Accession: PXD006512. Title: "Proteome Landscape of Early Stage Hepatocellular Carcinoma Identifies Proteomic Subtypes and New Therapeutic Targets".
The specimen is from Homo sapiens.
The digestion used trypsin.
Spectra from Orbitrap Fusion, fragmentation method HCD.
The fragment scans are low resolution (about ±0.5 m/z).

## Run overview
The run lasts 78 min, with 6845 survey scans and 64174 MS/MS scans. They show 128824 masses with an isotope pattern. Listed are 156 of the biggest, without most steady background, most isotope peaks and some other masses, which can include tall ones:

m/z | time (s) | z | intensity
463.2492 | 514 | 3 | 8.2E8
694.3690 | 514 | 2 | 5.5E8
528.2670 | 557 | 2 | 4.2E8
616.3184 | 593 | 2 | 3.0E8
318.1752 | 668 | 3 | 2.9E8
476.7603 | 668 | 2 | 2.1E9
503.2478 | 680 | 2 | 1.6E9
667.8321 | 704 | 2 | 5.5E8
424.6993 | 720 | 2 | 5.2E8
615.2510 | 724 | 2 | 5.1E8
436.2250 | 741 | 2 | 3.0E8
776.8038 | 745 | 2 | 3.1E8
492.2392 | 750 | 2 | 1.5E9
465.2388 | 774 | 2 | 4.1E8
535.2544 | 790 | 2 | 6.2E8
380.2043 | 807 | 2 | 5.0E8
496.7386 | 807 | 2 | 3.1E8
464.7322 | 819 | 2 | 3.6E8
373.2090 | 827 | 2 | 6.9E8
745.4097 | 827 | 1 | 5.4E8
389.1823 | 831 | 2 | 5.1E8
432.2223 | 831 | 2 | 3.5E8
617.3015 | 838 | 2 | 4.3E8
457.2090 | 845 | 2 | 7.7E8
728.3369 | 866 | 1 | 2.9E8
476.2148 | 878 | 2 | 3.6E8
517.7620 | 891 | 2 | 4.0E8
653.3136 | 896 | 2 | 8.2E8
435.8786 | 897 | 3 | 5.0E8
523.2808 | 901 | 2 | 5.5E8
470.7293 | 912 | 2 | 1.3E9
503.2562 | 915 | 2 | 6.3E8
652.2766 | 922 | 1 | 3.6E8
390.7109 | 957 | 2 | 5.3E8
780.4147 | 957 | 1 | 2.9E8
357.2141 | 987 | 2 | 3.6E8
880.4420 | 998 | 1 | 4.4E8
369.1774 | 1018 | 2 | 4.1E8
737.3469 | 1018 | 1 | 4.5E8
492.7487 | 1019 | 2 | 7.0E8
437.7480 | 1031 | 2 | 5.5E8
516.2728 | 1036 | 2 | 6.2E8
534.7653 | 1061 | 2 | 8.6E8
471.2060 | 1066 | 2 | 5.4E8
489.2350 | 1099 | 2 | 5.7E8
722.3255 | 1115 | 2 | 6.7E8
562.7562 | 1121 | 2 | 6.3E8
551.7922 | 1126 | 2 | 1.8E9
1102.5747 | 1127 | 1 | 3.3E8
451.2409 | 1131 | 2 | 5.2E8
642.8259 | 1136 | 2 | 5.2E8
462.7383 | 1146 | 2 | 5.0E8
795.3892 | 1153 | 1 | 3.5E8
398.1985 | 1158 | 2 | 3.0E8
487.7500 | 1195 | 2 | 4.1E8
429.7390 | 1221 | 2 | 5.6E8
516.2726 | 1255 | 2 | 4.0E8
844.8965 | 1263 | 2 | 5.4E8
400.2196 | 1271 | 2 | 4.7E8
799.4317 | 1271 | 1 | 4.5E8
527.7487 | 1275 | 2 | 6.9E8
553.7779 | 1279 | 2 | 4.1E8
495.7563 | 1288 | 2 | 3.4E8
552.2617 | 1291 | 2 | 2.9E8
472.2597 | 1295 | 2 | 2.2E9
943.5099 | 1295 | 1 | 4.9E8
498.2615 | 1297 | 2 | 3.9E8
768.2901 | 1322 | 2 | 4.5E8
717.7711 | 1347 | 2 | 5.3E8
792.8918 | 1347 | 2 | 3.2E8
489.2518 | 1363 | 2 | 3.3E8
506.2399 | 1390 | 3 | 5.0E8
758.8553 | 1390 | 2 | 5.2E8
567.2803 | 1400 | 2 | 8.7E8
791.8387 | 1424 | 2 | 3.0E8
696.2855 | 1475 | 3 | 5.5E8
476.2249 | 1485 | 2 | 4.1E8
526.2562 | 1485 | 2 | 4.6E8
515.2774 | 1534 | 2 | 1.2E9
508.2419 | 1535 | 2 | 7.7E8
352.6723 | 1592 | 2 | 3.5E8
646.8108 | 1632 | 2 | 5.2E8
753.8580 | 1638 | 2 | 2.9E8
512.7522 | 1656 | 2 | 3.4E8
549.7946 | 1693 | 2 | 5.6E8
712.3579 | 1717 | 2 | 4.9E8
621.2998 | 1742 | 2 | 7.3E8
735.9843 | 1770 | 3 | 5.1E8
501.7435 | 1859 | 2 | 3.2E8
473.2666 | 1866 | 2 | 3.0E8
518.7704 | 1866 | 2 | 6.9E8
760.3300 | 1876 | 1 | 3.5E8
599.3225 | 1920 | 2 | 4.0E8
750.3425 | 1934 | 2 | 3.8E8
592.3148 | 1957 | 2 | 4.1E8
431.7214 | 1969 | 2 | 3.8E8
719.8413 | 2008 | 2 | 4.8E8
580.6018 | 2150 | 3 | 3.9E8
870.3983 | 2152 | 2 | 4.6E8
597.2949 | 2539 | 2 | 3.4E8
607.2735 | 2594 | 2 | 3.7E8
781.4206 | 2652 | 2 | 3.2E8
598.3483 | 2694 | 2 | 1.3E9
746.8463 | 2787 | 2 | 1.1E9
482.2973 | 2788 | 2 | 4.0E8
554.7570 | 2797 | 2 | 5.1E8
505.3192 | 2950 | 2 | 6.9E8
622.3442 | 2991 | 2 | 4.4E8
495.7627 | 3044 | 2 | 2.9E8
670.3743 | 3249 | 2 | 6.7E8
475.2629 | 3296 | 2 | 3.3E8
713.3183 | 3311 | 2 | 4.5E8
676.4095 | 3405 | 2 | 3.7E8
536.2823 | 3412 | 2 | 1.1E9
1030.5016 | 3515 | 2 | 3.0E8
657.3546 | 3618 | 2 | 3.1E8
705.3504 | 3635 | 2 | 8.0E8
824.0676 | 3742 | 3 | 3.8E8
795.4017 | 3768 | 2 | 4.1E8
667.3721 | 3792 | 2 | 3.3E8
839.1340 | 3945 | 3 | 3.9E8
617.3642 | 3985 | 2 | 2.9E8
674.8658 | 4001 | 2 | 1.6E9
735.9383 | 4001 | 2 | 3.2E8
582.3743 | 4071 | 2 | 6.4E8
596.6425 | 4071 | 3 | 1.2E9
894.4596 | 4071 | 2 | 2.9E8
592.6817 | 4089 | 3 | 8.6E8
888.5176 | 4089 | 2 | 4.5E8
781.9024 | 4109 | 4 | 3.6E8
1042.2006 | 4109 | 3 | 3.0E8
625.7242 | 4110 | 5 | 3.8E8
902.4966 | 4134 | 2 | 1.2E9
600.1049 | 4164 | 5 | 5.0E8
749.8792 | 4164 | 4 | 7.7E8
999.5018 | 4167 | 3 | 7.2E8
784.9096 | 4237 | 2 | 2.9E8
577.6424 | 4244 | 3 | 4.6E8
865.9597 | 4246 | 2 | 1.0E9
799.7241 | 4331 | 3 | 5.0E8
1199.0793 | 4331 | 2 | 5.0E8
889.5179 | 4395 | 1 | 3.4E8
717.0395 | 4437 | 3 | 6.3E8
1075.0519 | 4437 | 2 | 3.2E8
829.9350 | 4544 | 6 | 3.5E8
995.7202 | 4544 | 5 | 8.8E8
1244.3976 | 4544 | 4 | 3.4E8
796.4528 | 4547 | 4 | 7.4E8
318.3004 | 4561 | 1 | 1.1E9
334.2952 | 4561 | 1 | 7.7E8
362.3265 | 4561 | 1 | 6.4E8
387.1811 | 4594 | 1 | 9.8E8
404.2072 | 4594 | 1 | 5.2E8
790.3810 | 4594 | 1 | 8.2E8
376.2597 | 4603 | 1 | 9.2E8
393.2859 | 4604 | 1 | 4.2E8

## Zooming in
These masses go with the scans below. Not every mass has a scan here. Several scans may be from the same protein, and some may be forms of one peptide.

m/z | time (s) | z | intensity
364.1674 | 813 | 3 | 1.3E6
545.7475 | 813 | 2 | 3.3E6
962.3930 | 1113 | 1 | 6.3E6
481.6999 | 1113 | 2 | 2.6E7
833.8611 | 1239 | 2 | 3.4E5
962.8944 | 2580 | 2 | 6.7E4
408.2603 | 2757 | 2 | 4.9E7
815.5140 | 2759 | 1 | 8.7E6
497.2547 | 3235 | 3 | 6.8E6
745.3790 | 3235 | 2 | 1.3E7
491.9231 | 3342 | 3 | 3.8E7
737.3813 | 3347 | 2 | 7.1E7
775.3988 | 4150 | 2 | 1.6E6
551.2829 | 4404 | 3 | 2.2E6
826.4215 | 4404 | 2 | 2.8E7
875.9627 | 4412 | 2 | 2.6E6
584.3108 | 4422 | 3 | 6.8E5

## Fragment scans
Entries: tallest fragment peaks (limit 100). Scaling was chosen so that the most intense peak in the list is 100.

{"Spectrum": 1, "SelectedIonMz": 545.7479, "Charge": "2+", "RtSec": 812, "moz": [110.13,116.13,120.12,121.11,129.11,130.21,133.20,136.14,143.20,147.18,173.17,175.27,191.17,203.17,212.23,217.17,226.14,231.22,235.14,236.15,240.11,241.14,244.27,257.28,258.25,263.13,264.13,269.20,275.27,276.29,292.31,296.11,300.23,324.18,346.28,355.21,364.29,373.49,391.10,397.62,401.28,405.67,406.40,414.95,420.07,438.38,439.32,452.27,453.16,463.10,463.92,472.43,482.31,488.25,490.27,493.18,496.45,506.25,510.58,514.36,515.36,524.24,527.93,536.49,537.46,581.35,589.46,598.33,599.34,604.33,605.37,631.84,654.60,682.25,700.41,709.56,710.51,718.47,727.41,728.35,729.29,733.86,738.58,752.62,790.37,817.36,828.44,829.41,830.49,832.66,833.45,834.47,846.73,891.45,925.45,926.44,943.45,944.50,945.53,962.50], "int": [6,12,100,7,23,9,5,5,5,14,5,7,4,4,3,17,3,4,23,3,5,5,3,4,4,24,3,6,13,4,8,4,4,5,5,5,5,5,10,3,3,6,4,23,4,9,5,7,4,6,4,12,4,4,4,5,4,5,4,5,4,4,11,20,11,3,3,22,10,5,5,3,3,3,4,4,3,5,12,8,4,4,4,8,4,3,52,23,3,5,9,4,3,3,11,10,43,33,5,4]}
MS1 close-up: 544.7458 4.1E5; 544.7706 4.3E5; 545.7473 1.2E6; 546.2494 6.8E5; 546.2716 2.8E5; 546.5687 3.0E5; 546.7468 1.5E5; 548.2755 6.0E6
Possible identities:
1) FDTEC[Carbamidomethyl]YKK - confident, 99%
Peaks accounted for:
m/z 129.11: y1-H2O
m/z 136.14: immonium Y
m/z 147.18: y1
m/z 235.14: a2
m/z 257.28: y2-H2O
m/z 258.25: y2-NH3
m/z 263.13: b2
m/z 275.27: y2
m/z 346.28: b3-H2O
m/z 414.95: y6(2+)
m/z 438.38: y3
m/z 472.43: y7(2+)
m/z 493.18: b4
m/z 581.35: y4-NH3
m/z 598.33: y4
m/z 599.34: y4+i
m/z 727.41: y5
m/z 828.44: y6
m/z 829.41: y6+i
m/z 925.45: y7-H2O
m/z 943.45: y7

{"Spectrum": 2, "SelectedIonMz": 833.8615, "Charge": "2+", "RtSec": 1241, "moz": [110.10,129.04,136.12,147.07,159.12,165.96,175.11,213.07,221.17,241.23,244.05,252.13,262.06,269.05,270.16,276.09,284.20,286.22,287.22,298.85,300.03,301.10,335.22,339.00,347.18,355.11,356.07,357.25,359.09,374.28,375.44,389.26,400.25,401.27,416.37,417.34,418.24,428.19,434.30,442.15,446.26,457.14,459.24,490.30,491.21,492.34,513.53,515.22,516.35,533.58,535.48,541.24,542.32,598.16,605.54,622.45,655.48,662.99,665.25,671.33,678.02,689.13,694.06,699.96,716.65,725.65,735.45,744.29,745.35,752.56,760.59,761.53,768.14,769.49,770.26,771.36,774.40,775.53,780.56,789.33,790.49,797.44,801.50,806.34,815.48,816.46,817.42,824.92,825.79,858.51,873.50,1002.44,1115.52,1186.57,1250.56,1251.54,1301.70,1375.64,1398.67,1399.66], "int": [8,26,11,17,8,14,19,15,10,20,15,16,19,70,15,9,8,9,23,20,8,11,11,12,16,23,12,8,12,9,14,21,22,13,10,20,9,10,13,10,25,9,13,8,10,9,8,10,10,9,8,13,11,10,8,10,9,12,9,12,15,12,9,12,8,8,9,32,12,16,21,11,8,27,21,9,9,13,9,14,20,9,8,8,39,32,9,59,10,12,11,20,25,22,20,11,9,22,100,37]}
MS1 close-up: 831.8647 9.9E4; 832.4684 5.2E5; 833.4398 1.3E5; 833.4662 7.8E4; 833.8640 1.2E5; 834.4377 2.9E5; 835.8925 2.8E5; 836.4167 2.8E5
Possible identities:
1) MHPDALEEPDDQNR - confident, 99%
Peaks accounted for:
m/z 110.10: immonium H
m/z 175.11: y1
m/z 241.23: a2
m/z 269.05: b2
m/z 400.25: y3-NH3
m/z 417.34: y3
m/z 515.22: y4-NH3
m/z 665.25: b6
m/z 699.96: y12(2+)
m/z 744.29: y6
m/z 745.35: y6+i
m/z 824.92: p-H2O(2+)
m/z 873.50: y7
m/z 1002.44: y8
m/z 1115.52: y9
m/z 1186.57: y10
m/z 1250.56: b11
m/z 1251.54: b11+i
m/z 1301.70: y11
m/z 1398.67: y12
m/z 1399.66: y12+i

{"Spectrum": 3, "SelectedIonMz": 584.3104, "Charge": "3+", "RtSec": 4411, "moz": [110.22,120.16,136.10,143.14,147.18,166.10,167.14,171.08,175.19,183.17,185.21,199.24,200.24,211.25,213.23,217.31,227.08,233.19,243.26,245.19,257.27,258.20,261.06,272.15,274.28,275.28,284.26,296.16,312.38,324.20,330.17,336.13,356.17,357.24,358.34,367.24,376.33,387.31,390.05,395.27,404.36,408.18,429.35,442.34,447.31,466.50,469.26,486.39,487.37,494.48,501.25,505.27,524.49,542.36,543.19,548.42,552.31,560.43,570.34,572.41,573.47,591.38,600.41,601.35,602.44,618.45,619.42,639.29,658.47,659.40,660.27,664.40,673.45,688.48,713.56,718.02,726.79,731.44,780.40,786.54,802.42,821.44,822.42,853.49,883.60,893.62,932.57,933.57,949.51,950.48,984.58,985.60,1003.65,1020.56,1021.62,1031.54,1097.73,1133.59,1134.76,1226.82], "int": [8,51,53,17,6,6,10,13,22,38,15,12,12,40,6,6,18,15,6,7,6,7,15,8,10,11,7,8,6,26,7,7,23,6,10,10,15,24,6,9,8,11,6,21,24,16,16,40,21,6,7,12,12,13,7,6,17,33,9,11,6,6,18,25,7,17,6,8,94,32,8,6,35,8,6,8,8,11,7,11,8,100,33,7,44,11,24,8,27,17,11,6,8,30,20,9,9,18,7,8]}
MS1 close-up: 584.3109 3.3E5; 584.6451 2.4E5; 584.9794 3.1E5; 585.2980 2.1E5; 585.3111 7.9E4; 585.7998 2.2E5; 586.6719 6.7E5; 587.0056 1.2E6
Possible identities:
1) EMFPIIAQYGDVLVR - confident, 99%
Peaks accounted for:
m/z 120.16: immonium F
m/z 136.10: immonium Y
m/z 175.19: y1
m/z 233.19: a2
m/z 261.06: b2
m/z 274.28: y2
m/z 387.31: y3
m/z 408.18: b3
m/z 486.39: y4
m/z 505.27: b4
m/z 601.35: y5
m/z 602.44: y5+i
m/z 618.45: b5
m/z 619.42: b5+i
m/z 658.47: y6
m/z 659.40: y6+i
m/z 731.44: b6
m/z 802.42: b7
m/z 821.44: y7
m/z 822.42: y7+i
m/z 949.51: y8
m/z 950.48: y8+i
m/z 1020.56: y9
m/z 1021.62: y9+i
m/z 1133.59: y10 or b10-NH3

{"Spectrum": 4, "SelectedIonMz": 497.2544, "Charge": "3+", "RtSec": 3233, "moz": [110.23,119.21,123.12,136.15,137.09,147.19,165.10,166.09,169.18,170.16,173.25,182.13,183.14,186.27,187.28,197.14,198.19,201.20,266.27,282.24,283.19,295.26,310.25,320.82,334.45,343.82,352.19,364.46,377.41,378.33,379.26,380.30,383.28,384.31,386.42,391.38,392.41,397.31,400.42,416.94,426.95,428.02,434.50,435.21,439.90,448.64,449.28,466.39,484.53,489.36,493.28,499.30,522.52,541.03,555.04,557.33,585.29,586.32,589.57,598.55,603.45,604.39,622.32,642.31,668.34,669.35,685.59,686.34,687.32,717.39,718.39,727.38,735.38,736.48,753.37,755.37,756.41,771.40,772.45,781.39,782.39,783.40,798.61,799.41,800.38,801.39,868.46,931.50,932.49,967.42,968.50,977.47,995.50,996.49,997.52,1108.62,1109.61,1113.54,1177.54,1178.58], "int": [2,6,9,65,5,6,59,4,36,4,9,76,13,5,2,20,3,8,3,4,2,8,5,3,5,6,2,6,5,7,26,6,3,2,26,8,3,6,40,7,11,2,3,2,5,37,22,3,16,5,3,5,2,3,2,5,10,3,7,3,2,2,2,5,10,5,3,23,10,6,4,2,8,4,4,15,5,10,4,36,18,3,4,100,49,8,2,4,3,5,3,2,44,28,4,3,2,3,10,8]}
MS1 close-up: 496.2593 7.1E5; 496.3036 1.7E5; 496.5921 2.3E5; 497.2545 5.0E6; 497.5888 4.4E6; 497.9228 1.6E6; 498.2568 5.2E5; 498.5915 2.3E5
Possible identities:
1) M[Oxidation]YHHTIPVISLY - confident, 98%
Peaks accounted for:
m/z 136.15: immonium Y
m/z 165.10: y1-NH3
m/z 182.13: y1
m/z 295.26: y2
m/z 400.42: b6(2+)
m/z 448.64: b7(2+) or y11(3+)
m/z 585.29: b4
m/z 586.32: b4+i
m/z 668.34: b5-H2O
m/z 669.35: b5-H2O+i
m/z 686.34: b5
m/z 687.32: b5+i
m/z 771.40: a6
m/z 781.39: b6-H2O
m/z 782.39: b6-H2O+i
m/z 799.41: b6
m/z 800.38: b6+i
m/z 995.50: b8
m/z 996.49: b8+i
m/z 1108.62: b9
m/z 1109.61: b9+i
m/z 1177.54: b10-H2O
m/z 1178.58: b10-H2O+i

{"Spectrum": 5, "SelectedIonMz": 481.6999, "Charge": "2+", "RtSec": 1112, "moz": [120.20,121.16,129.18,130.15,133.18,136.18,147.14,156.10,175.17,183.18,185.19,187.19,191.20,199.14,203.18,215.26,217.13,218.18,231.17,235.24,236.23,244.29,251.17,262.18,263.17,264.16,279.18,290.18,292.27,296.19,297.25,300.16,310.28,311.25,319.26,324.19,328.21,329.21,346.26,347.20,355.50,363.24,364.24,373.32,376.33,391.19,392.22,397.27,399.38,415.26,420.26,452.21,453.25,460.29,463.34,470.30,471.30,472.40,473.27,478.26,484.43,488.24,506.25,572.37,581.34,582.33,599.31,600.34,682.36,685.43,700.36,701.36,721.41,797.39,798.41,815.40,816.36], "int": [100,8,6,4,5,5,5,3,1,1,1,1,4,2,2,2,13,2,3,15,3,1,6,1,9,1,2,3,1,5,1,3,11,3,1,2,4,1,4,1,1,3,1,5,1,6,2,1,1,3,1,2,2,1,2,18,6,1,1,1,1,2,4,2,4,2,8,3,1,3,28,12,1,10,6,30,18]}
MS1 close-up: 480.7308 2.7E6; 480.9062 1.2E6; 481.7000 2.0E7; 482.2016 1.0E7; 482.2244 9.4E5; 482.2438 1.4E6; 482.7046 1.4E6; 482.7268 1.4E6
Against scan 1, this peptide measures about 128.10 Da lighter. Recurring here: scan 1's b2 and y1. Shifted by that mass: scan 1's y3 to 310.28 (y2 here), y4 to 470.30 (y3 here), y5 to 599.31 (y4 here), y6 to 700.36 (y5 here), y7 to 815.40 (y6 here).
Possible identities:
1) FDTEC[Carbamidomethyl]YK - confident, 99%
Peaks accounted for:
m/z 129.18: y1-H2O
m/z 136.18: immonium Y
m/z 147.14: y1
m/z 235.24: a2
m/z 263.17: b2
m/z 300.16: y4(2+)
m/z 310.28: y2
m/z 346.26: b3-H2O
m/z 453.25: y3-NH3
m/z 470.30: y3
m/z 471.30: y3+i
m/z 581.34: y4-H2O
m/z 599.31: y4
m/z 600.34: y4+i
m/z 700.36: y5
m/z 701.36: y5+i
m/z 797.39: y6-H2O
m/z 815.40: y6
m/z 816.36: b6

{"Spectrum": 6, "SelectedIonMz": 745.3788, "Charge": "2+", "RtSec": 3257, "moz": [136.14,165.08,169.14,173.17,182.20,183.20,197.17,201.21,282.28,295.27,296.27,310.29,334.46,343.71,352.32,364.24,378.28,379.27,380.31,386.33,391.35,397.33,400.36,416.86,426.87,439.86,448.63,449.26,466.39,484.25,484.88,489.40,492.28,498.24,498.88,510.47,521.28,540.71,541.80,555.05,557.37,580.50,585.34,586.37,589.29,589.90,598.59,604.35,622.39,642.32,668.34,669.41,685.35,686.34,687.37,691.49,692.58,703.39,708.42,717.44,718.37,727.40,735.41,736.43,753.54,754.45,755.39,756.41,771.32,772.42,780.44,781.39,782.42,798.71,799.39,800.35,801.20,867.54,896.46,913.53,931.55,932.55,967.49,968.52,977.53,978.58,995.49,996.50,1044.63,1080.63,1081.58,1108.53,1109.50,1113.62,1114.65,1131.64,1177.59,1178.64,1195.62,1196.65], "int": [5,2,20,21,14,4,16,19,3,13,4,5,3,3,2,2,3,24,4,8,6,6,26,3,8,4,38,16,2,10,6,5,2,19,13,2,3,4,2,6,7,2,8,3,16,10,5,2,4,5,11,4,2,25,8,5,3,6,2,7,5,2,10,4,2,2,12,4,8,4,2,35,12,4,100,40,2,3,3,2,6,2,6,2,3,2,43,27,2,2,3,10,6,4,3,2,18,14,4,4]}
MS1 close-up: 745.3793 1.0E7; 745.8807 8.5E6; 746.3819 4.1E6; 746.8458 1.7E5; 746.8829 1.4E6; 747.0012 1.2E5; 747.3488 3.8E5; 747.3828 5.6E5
The same neutral mass as scan 4, at another charge and at about the same time. Recurring here: that scan's b4, b5, b6, b6(2+), b8, b9, y1 and y2.
Possible identities:
1) M[Oxidation]YHHTIPVISLY - confident, 99%
Peaks accounted for:
m/z 136.14: immonium Y
m/z 182.20: y1
m/z 295.27: y2
m/z 364.24: y3-H2O
m/z 400.36: b6(2+)
m/z 448.63: b7(2+) or b3
m/z 557.37: a4
m/z 585.34: b4
m/z 586.37: b4+i
m/z 668.34: b5-H2O
m/z 669.41: b5-H2O+i
m/z 686.34: b5
m/z 687.37: b5+i
m/z 691.49: y6
m/z 692.58: y6+i
m/z 781.39: b6-H2O
m/z 782.42: b6-H2O+i
m/z 799.39: b6
m/z 800.35: b6+i
m/z 896.46: b7
m/z 977.53: b8-H2O
m/z 978.58: b8-H2O+i
m/z 995.49: b8
m/z 996.50: b8+i
m/z 1108.53: b9
m/z 1109.50: b9+i
m/z 1177.59: b10-H2O
m/z 1178.64: b10-H2O+i
m/z 1195.62: b10

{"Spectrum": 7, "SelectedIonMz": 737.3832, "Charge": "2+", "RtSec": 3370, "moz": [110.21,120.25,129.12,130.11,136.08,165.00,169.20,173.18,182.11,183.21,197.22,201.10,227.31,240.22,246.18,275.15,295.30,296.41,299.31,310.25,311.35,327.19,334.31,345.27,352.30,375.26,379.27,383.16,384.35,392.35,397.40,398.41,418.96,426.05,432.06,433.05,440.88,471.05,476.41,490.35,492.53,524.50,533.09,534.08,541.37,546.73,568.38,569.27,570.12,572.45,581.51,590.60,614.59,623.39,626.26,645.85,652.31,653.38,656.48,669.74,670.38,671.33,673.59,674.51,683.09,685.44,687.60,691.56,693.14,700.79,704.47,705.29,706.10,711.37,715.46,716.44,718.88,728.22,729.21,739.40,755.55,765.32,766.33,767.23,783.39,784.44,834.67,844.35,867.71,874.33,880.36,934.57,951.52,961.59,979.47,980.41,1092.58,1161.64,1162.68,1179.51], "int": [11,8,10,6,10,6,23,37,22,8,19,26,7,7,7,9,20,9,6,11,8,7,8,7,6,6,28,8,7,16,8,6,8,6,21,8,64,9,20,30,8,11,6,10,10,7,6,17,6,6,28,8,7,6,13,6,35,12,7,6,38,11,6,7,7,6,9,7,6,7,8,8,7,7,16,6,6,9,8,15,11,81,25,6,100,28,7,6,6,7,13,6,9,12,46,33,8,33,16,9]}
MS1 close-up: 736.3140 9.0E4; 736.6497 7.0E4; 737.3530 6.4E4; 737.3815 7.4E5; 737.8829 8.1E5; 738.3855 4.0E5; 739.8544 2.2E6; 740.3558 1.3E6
Against scan 4, this peptide measures about 15.99 Da lighter. Shared peaks include that scan's y1. Shifted by that mass, divided by the ion's charge: scan 4's b4 to 569.27, b5 to 670.38, b6 to 783.39, b6(2+) to 392.35, b8 to 979.47.
Possible identities:
1) MYHHTIPVISLY - confident, 99%
Peaks accounted for:
m/z 110.21: immonium H
m/z 136.08: immonium Y
m/z 182.11: y1
m/z 295.30: y2 or b2
m/z 392.35: b6(2+)
m/z 432.06: b3
m/z 433.05: b3+i
m/z 440.88: b7(2+)
m/z 541.37: a4
m/z 569.27: b4
m/z 570.12: b4+i
m/z 590.60: y10(2+) or b10(2+)
m/z 652.31: b5-H2O
m/z 653.38: b5-H2O+i
m/z 670.38: b5
m/z 671.33: b5+i
m/z 691.56: y6
m/z 728.22: p-H2O(2+)
m/z 765.32: b6-H2O
m/z 766.33: b6-H2O+i
m/z 783.39: b6
m/z 784.44: b6+i
m/z 880.36: b7
m/z 961.59: b8-H2O
m/z 979.47: b8
m/z 980.41: b8+i
m/z 1092.58: b9
m/z 1161.64: b10-H2O
m/z 1162.68: b10-H2O+i
m/z 1179.51: b10 or y10

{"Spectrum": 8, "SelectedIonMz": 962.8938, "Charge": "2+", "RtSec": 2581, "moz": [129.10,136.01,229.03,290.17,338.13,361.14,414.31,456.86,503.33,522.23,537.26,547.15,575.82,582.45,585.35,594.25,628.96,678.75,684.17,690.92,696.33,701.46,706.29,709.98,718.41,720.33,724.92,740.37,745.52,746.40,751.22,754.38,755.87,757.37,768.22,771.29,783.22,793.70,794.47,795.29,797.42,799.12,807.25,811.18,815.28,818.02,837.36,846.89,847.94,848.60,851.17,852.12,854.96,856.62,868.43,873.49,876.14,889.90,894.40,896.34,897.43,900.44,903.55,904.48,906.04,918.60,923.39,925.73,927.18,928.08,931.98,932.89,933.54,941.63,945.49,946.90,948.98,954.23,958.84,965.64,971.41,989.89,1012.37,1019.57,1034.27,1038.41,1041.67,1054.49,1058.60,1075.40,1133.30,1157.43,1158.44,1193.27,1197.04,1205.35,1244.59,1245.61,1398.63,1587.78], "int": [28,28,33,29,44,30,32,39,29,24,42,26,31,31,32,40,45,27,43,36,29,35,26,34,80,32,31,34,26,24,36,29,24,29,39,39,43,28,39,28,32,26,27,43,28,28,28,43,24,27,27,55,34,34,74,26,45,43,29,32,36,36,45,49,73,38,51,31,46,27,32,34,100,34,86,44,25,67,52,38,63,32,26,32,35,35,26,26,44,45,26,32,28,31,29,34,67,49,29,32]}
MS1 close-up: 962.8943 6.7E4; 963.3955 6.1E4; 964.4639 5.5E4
Possible identities:
1) AHEDEVLC[Carbamidomethyl]C[Carbamidomethyl]AFSTDDR - probable, 90%
Peaks accounted for:
m/z 290.17: y2
m/z 338.13: b3
m/z 740.37: y6
m/z 794.47: b7 or y13(2+)
m/z 811.18: y7
m/z 971.41: y8
m/z 1244.59: y10
m/z 1245.61: y10+i
m/z 1587.78: y13

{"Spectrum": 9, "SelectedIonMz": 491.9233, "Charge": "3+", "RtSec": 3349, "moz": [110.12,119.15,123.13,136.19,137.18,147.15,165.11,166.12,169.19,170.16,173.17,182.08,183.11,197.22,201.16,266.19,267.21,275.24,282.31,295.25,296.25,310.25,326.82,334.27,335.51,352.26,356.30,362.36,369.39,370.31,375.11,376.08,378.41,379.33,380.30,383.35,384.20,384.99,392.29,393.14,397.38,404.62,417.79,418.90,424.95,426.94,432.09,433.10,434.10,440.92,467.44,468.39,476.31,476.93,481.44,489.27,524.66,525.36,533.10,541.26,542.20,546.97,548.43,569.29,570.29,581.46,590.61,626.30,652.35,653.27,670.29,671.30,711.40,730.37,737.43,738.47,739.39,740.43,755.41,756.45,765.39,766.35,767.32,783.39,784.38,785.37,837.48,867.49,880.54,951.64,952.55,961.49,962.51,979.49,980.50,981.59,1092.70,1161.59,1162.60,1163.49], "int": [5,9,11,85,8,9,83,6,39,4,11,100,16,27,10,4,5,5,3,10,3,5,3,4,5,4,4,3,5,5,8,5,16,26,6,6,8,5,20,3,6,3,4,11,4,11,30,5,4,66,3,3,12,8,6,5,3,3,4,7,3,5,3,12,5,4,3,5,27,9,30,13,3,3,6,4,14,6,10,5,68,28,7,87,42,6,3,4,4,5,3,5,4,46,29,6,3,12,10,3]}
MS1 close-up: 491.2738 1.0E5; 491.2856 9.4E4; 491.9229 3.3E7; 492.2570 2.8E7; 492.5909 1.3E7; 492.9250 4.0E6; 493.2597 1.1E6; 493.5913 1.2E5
The same neutral mass as scan 7, in a different charge state and at about the same time. Recurring here: scan 7's b5, b6, b6(2+), b7, b7(2+), b8, b9 and y1.
Possible identities:
1) MYHHTIPVISLY - confident, 99%
Peaks accounted for:
m/z 110.12: immonium H
m/z 136.19: immonium Y
m/z 165.11: y1-NH3
m/z 182.08: y1
m/z 267.21: a2
m/z 295.25: y2
m/z 392.29: b6(2+)
m/z 432.09: b3
m/z 433.10: b3+i
m/z 440.92: b7(2+)
m/z 546.97: b9(2+)
m/z 569.29: b4
m/z 570.29: b4+i
m/z 652.35: b5-H2O
m/z 653.27: b5-H2O+i
m/z 670.29: b5
m/z 671.30: b5+i
m/z 765.39: b6-H2O
m/z 766.35: b6-H2O+i
m/z 783.39: b6
m/z 784.38: b6+i
m/z 880.54: b7
m/z 961.49: b8-H2O
m/z 979.49: b8
m/z 980.50: b8+i
m/z 1092.70: b9
m/z 1161.59: b10-H2O
m/z 1162.60: b10-H2O+i

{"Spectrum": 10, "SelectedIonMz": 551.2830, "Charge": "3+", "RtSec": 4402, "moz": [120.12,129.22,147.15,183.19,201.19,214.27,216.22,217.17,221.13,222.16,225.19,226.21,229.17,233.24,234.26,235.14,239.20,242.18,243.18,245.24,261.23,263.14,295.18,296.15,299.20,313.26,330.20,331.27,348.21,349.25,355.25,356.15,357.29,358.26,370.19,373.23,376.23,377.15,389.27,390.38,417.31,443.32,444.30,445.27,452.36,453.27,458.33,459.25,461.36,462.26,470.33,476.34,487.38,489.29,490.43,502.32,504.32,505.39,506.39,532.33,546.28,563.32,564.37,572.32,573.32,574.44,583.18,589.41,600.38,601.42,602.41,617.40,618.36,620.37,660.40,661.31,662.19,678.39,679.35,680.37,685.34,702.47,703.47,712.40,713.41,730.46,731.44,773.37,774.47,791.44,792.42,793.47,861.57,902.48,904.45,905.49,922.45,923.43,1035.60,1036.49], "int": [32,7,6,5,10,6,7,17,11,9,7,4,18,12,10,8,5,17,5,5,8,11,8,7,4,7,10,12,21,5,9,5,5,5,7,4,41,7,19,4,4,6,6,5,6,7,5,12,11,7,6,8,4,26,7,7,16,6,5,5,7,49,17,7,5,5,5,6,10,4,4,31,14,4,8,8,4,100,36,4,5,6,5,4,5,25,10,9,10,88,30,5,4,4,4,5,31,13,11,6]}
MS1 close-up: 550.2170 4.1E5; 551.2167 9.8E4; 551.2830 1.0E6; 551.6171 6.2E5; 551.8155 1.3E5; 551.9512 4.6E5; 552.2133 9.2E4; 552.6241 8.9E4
Possible identities:
1) LDFLQLMIDSQNSK - confident, 99%
Peaks accounted for:
m/z 120.12: immonium F
m/z 147.15: y1
m/z 201.19: a2
m/z 216.22: y2-H2O
m/z 217.17: y2-NH3
m/z 229.17: b2
m/z 330.20: y3-H2O
m/z 348.21: y3
m/z 376.23: b3
m/z 377.15: b3+i
m/z 459.25: y4-NH3
m/z 461.36: a4
m/z 476.34: y4
m/z 489.29: b4
m/z 490.43: b4+i
m/z 546.28: y5-NH3
m/z 563.32: y5
m/z 564.37: y5+i
m/z 600.38: b5-NH3
m/z 601.42: b5-NH3+i
m/z 617.40: b5
m/z 618.36: b5+i
m/z 660.40: y6-H2O
m/z 678.39: y6
m/z 679.35: y6+i
m/z 713.41: b6-NH3
m/z 730.46: b6
m/z 731.44: b6+i
m/z 773.37: y7-H2O
m/z 791.44: y7
m/z 792.42: y7+i
m/z 861.57: b7
m/z 922.45: y8
m/z 923.43: y8+i
m/z 1035.60: y9
m/z 1036.49: y9+i

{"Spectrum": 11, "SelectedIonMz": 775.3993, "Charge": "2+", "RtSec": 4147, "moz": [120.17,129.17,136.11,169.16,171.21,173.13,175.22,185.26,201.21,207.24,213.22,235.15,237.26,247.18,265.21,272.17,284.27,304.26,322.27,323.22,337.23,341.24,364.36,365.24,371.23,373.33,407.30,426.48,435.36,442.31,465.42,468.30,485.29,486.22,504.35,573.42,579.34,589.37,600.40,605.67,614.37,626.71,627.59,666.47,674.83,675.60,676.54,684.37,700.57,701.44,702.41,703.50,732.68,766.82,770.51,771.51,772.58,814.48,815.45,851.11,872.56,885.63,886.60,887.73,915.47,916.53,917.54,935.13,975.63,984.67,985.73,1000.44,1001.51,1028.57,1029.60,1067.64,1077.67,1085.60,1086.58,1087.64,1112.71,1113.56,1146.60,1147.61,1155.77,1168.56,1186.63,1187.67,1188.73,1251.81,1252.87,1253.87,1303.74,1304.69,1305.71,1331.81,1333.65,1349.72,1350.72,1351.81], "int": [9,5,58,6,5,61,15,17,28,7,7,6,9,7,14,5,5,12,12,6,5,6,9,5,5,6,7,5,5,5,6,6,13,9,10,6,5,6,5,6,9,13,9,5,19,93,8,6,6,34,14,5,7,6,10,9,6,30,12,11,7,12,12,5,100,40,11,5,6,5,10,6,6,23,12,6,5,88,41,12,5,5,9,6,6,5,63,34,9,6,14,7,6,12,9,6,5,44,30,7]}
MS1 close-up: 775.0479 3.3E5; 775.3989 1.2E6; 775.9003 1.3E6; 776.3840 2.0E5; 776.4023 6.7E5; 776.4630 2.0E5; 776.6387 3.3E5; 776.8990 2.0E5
Possible identities:
1) SIYTGITLSEYFR - confident, 99%
Peaks accounted for:
m/z 120.17: immonium F
m/z 136.11: immonium Y
m/z 173.13: a2
m/z 175.22: y1
m/z 201.21: b2
m/z 304.26: y2-H2O
m/z 322.27: y2
m/z 364.36: b3
m/z 465.42: b4
m/z 468.30: y3-NH3
m/z 485.29: y3
m/z 504.35: b5-H2O
m/z 614.37: y4
m/z 675.60: y11(2+)
m/z 684.37: y5-NH3
m/z 701.44: y5
m/z 702.41: y5+i
m/z 814.48: y6
m/z 815.45: y6+i
m/z 915.47: y7
m/z 916.53: y7+i
m/z 1028.57: y8
m/z 1029.60: y8+i
m/z 1067.64: y9-H2O
m/z 1085.60: y9
m/z 1086.58: y9+i
m/z 1168.56: y10-H2O
m/z 1186.63: y10
m/z 1187.67: y10+i
m/z 1349.72: y11
m/z 1350.72: y11+i

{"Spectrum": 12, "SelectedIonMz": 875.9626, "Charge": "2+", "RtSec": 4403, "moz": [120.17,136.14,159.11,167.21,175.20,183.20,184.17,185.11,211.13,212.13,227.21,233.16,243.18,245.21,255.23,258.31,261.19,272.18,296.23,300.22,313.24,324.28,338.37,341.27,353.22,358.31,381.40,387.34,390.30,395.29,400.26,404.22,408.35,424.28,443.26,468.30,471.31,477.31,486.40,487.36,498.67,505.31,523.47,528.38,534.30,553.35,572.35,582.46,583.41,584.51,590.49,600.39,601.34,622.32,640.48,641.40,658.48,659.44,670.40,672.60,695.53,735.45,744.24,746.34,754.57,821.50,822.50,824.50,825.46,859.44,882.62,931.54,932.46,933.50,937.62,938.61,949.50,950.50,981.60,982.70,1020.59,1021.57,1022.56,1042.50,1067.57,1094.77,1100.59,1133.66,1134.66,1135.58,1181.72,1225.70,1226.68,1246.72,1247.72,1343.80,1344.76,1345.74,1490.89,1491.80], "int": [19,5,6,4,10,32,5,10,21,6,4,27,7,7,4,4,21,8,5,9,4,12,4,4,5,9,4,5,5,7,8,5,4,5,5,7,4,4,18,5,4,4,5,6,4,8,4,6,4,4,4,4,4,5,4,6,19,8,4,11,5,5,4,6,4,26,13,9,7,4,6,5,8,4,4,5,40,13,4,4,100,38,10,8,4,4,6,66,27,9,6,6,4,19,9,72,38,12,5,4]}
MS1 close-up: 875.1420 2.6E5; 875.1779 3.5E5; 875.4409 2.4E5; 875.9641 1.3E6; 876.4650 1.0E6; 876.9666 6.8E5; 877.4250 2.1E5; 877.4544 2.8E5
Same neutral mass as scan 3, at another charge and at about the same time. Recurring here: scan 3's b4, y1, y3, y4, y6, y7, y8 and y9.
Possible identities:
1) EMFPIIAQYGDVLVR - confident, 99%
Peaks accounted for:
m/z 120.17: immonium F
m/z 136.14: immonium Y
m/z 175.20: y1
m/z 233.16: a2
m/z 243.18: b2-H2O
m/z 261.19: b2
m/z 387.34: y3
m/z 390.30: b3-H2O
m/z 408.35: b3
m/z 468.30: y4-H2O
m/z 477.31: a4
m/z 486.40: y4
m/z 505.31: b4
m/z 600.39: b5-H2O
m/z 640.48: y6-H2O
m/z 641.40: y6-NH3
m/z 658.48: y6
m/z 659.44: y6+i
m/z 672.60: y12(2+)
m/z 821.50: y7
m/z 822.50: y7+i
m/z 931.54: y8-H2O
m/z 932.46: y8-NH3
m/z 933.50: y8-NH3+i
m/z 949.50: y8
m/z 950.50: y8+i
m/z 1020.59: y9
m/z 1021.57: y9+i
m/z 1133.66: y10
m/z 1134.66: y10+i
m/z 1246.72: y11
m/z 1247.72: y11+i
m/z 1343.80: y12
m/z 1344.76: y12+i
m/z 1490.89: y13
m/z 1491.80: y13+i

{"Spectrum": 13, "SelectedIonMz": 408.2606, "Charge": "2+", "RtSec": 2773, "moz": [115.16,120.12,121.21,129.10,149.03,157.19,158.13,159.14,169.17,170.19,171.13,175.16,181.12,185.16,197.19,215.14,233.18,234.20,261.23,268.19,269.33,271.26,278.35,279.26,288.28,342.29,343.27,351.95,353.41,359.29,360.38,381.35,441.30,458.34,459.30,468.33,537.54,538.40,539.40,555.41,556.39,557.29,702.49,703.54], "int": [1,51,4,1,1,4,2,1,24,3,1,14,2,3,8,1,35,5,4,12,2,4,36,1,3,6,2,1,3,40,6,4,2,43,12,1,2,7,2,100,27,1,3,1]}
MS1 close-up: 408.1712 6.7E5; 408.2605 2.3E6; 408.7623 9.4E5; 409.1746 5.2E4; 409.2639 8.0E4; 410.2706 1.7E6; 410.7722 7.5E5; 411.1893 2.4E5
Possible identities:
1) LFPVAIR - confident, 99%
Peaks accounted for:
m/z 120.12: immonium F
m/z 157.19: y1-H2O
m/z 175.16: y1
m/z 233.18: a2
m/z 261.23: b2
m/z 271.26: y2-NH3
m/z 278.35: y5(2+)
m/z 288.28: y2
m/z 342.29: y3-NH3
m/z 359.29: y3
m/z 360.38: y3+i
m/z 458.34: y4
m/z 459.30: y4+i
m/z 538.40: y5-NH3
m/z 539.40: y5-NH3+i
m/z 555.41: y5
m/z 556.39: y5+i
m/z 702.49: y6
m/z 703.54: y6+i

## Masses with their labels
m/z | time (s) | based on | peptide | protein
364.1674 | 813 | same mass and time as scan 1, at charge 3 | FDTEC[Carbamidomethyl]YKK | CYP3A5
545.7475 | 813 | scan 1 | FDTEC[Carbamidomethyl]YKK | CYP3A5
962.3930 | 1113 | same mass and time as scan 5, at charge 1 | FDTEC[Carbamidomethyl]YK | CYP3A5
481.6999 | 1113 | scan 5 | FDTEC[Carbamidomethyl]YK | CYP3A5
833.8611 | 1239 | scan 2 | MHPDALEEPDDQNR | FCGR2B (or a close relative)
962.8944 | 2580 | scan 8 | AHEDEVLC[Carbamidomethyl]C[Carbamidomethyl]AFSTDDR | APAF1
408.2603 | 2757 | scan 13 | LFPVAIR | CYP3A5
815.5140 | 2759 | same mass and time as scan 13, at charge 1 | LFPVAIR | CYP3A5
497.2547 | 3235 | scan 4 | M[Oxidation]YHHTIPVISLY | AGXT
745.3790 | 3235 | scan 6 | M[Oxidation]YHHTIPVISLY | AGXT
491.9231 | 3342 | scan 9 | MYHHTIPVISLY | AGXT
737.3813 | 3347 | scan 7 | MYHHTIPVISLY | AGXT
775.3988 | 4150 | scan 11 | SIYTGITLSEYFR | ATP6V1A
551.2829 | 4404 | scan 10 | LDFLQLMIDSQNSK | CYP3A5
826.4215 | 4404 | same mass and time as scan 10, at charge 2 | LDFLQLMIDSQNSK | CYP3A5
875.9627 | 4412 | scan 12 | EMFPIIAQYGDVLVR | CYP3A5
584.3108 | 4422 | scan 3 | EMFPIIAQYGDVLVR | CYP3A5

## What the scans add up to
- Scans 1, 3, 5, 10, 12 and 13: 5 peptides of Cytochrome P450 3A5 (CYP3A5, P20815). These scans cover residues 60-67, 144-158, 269-282 and 366-372 of its 502 residues.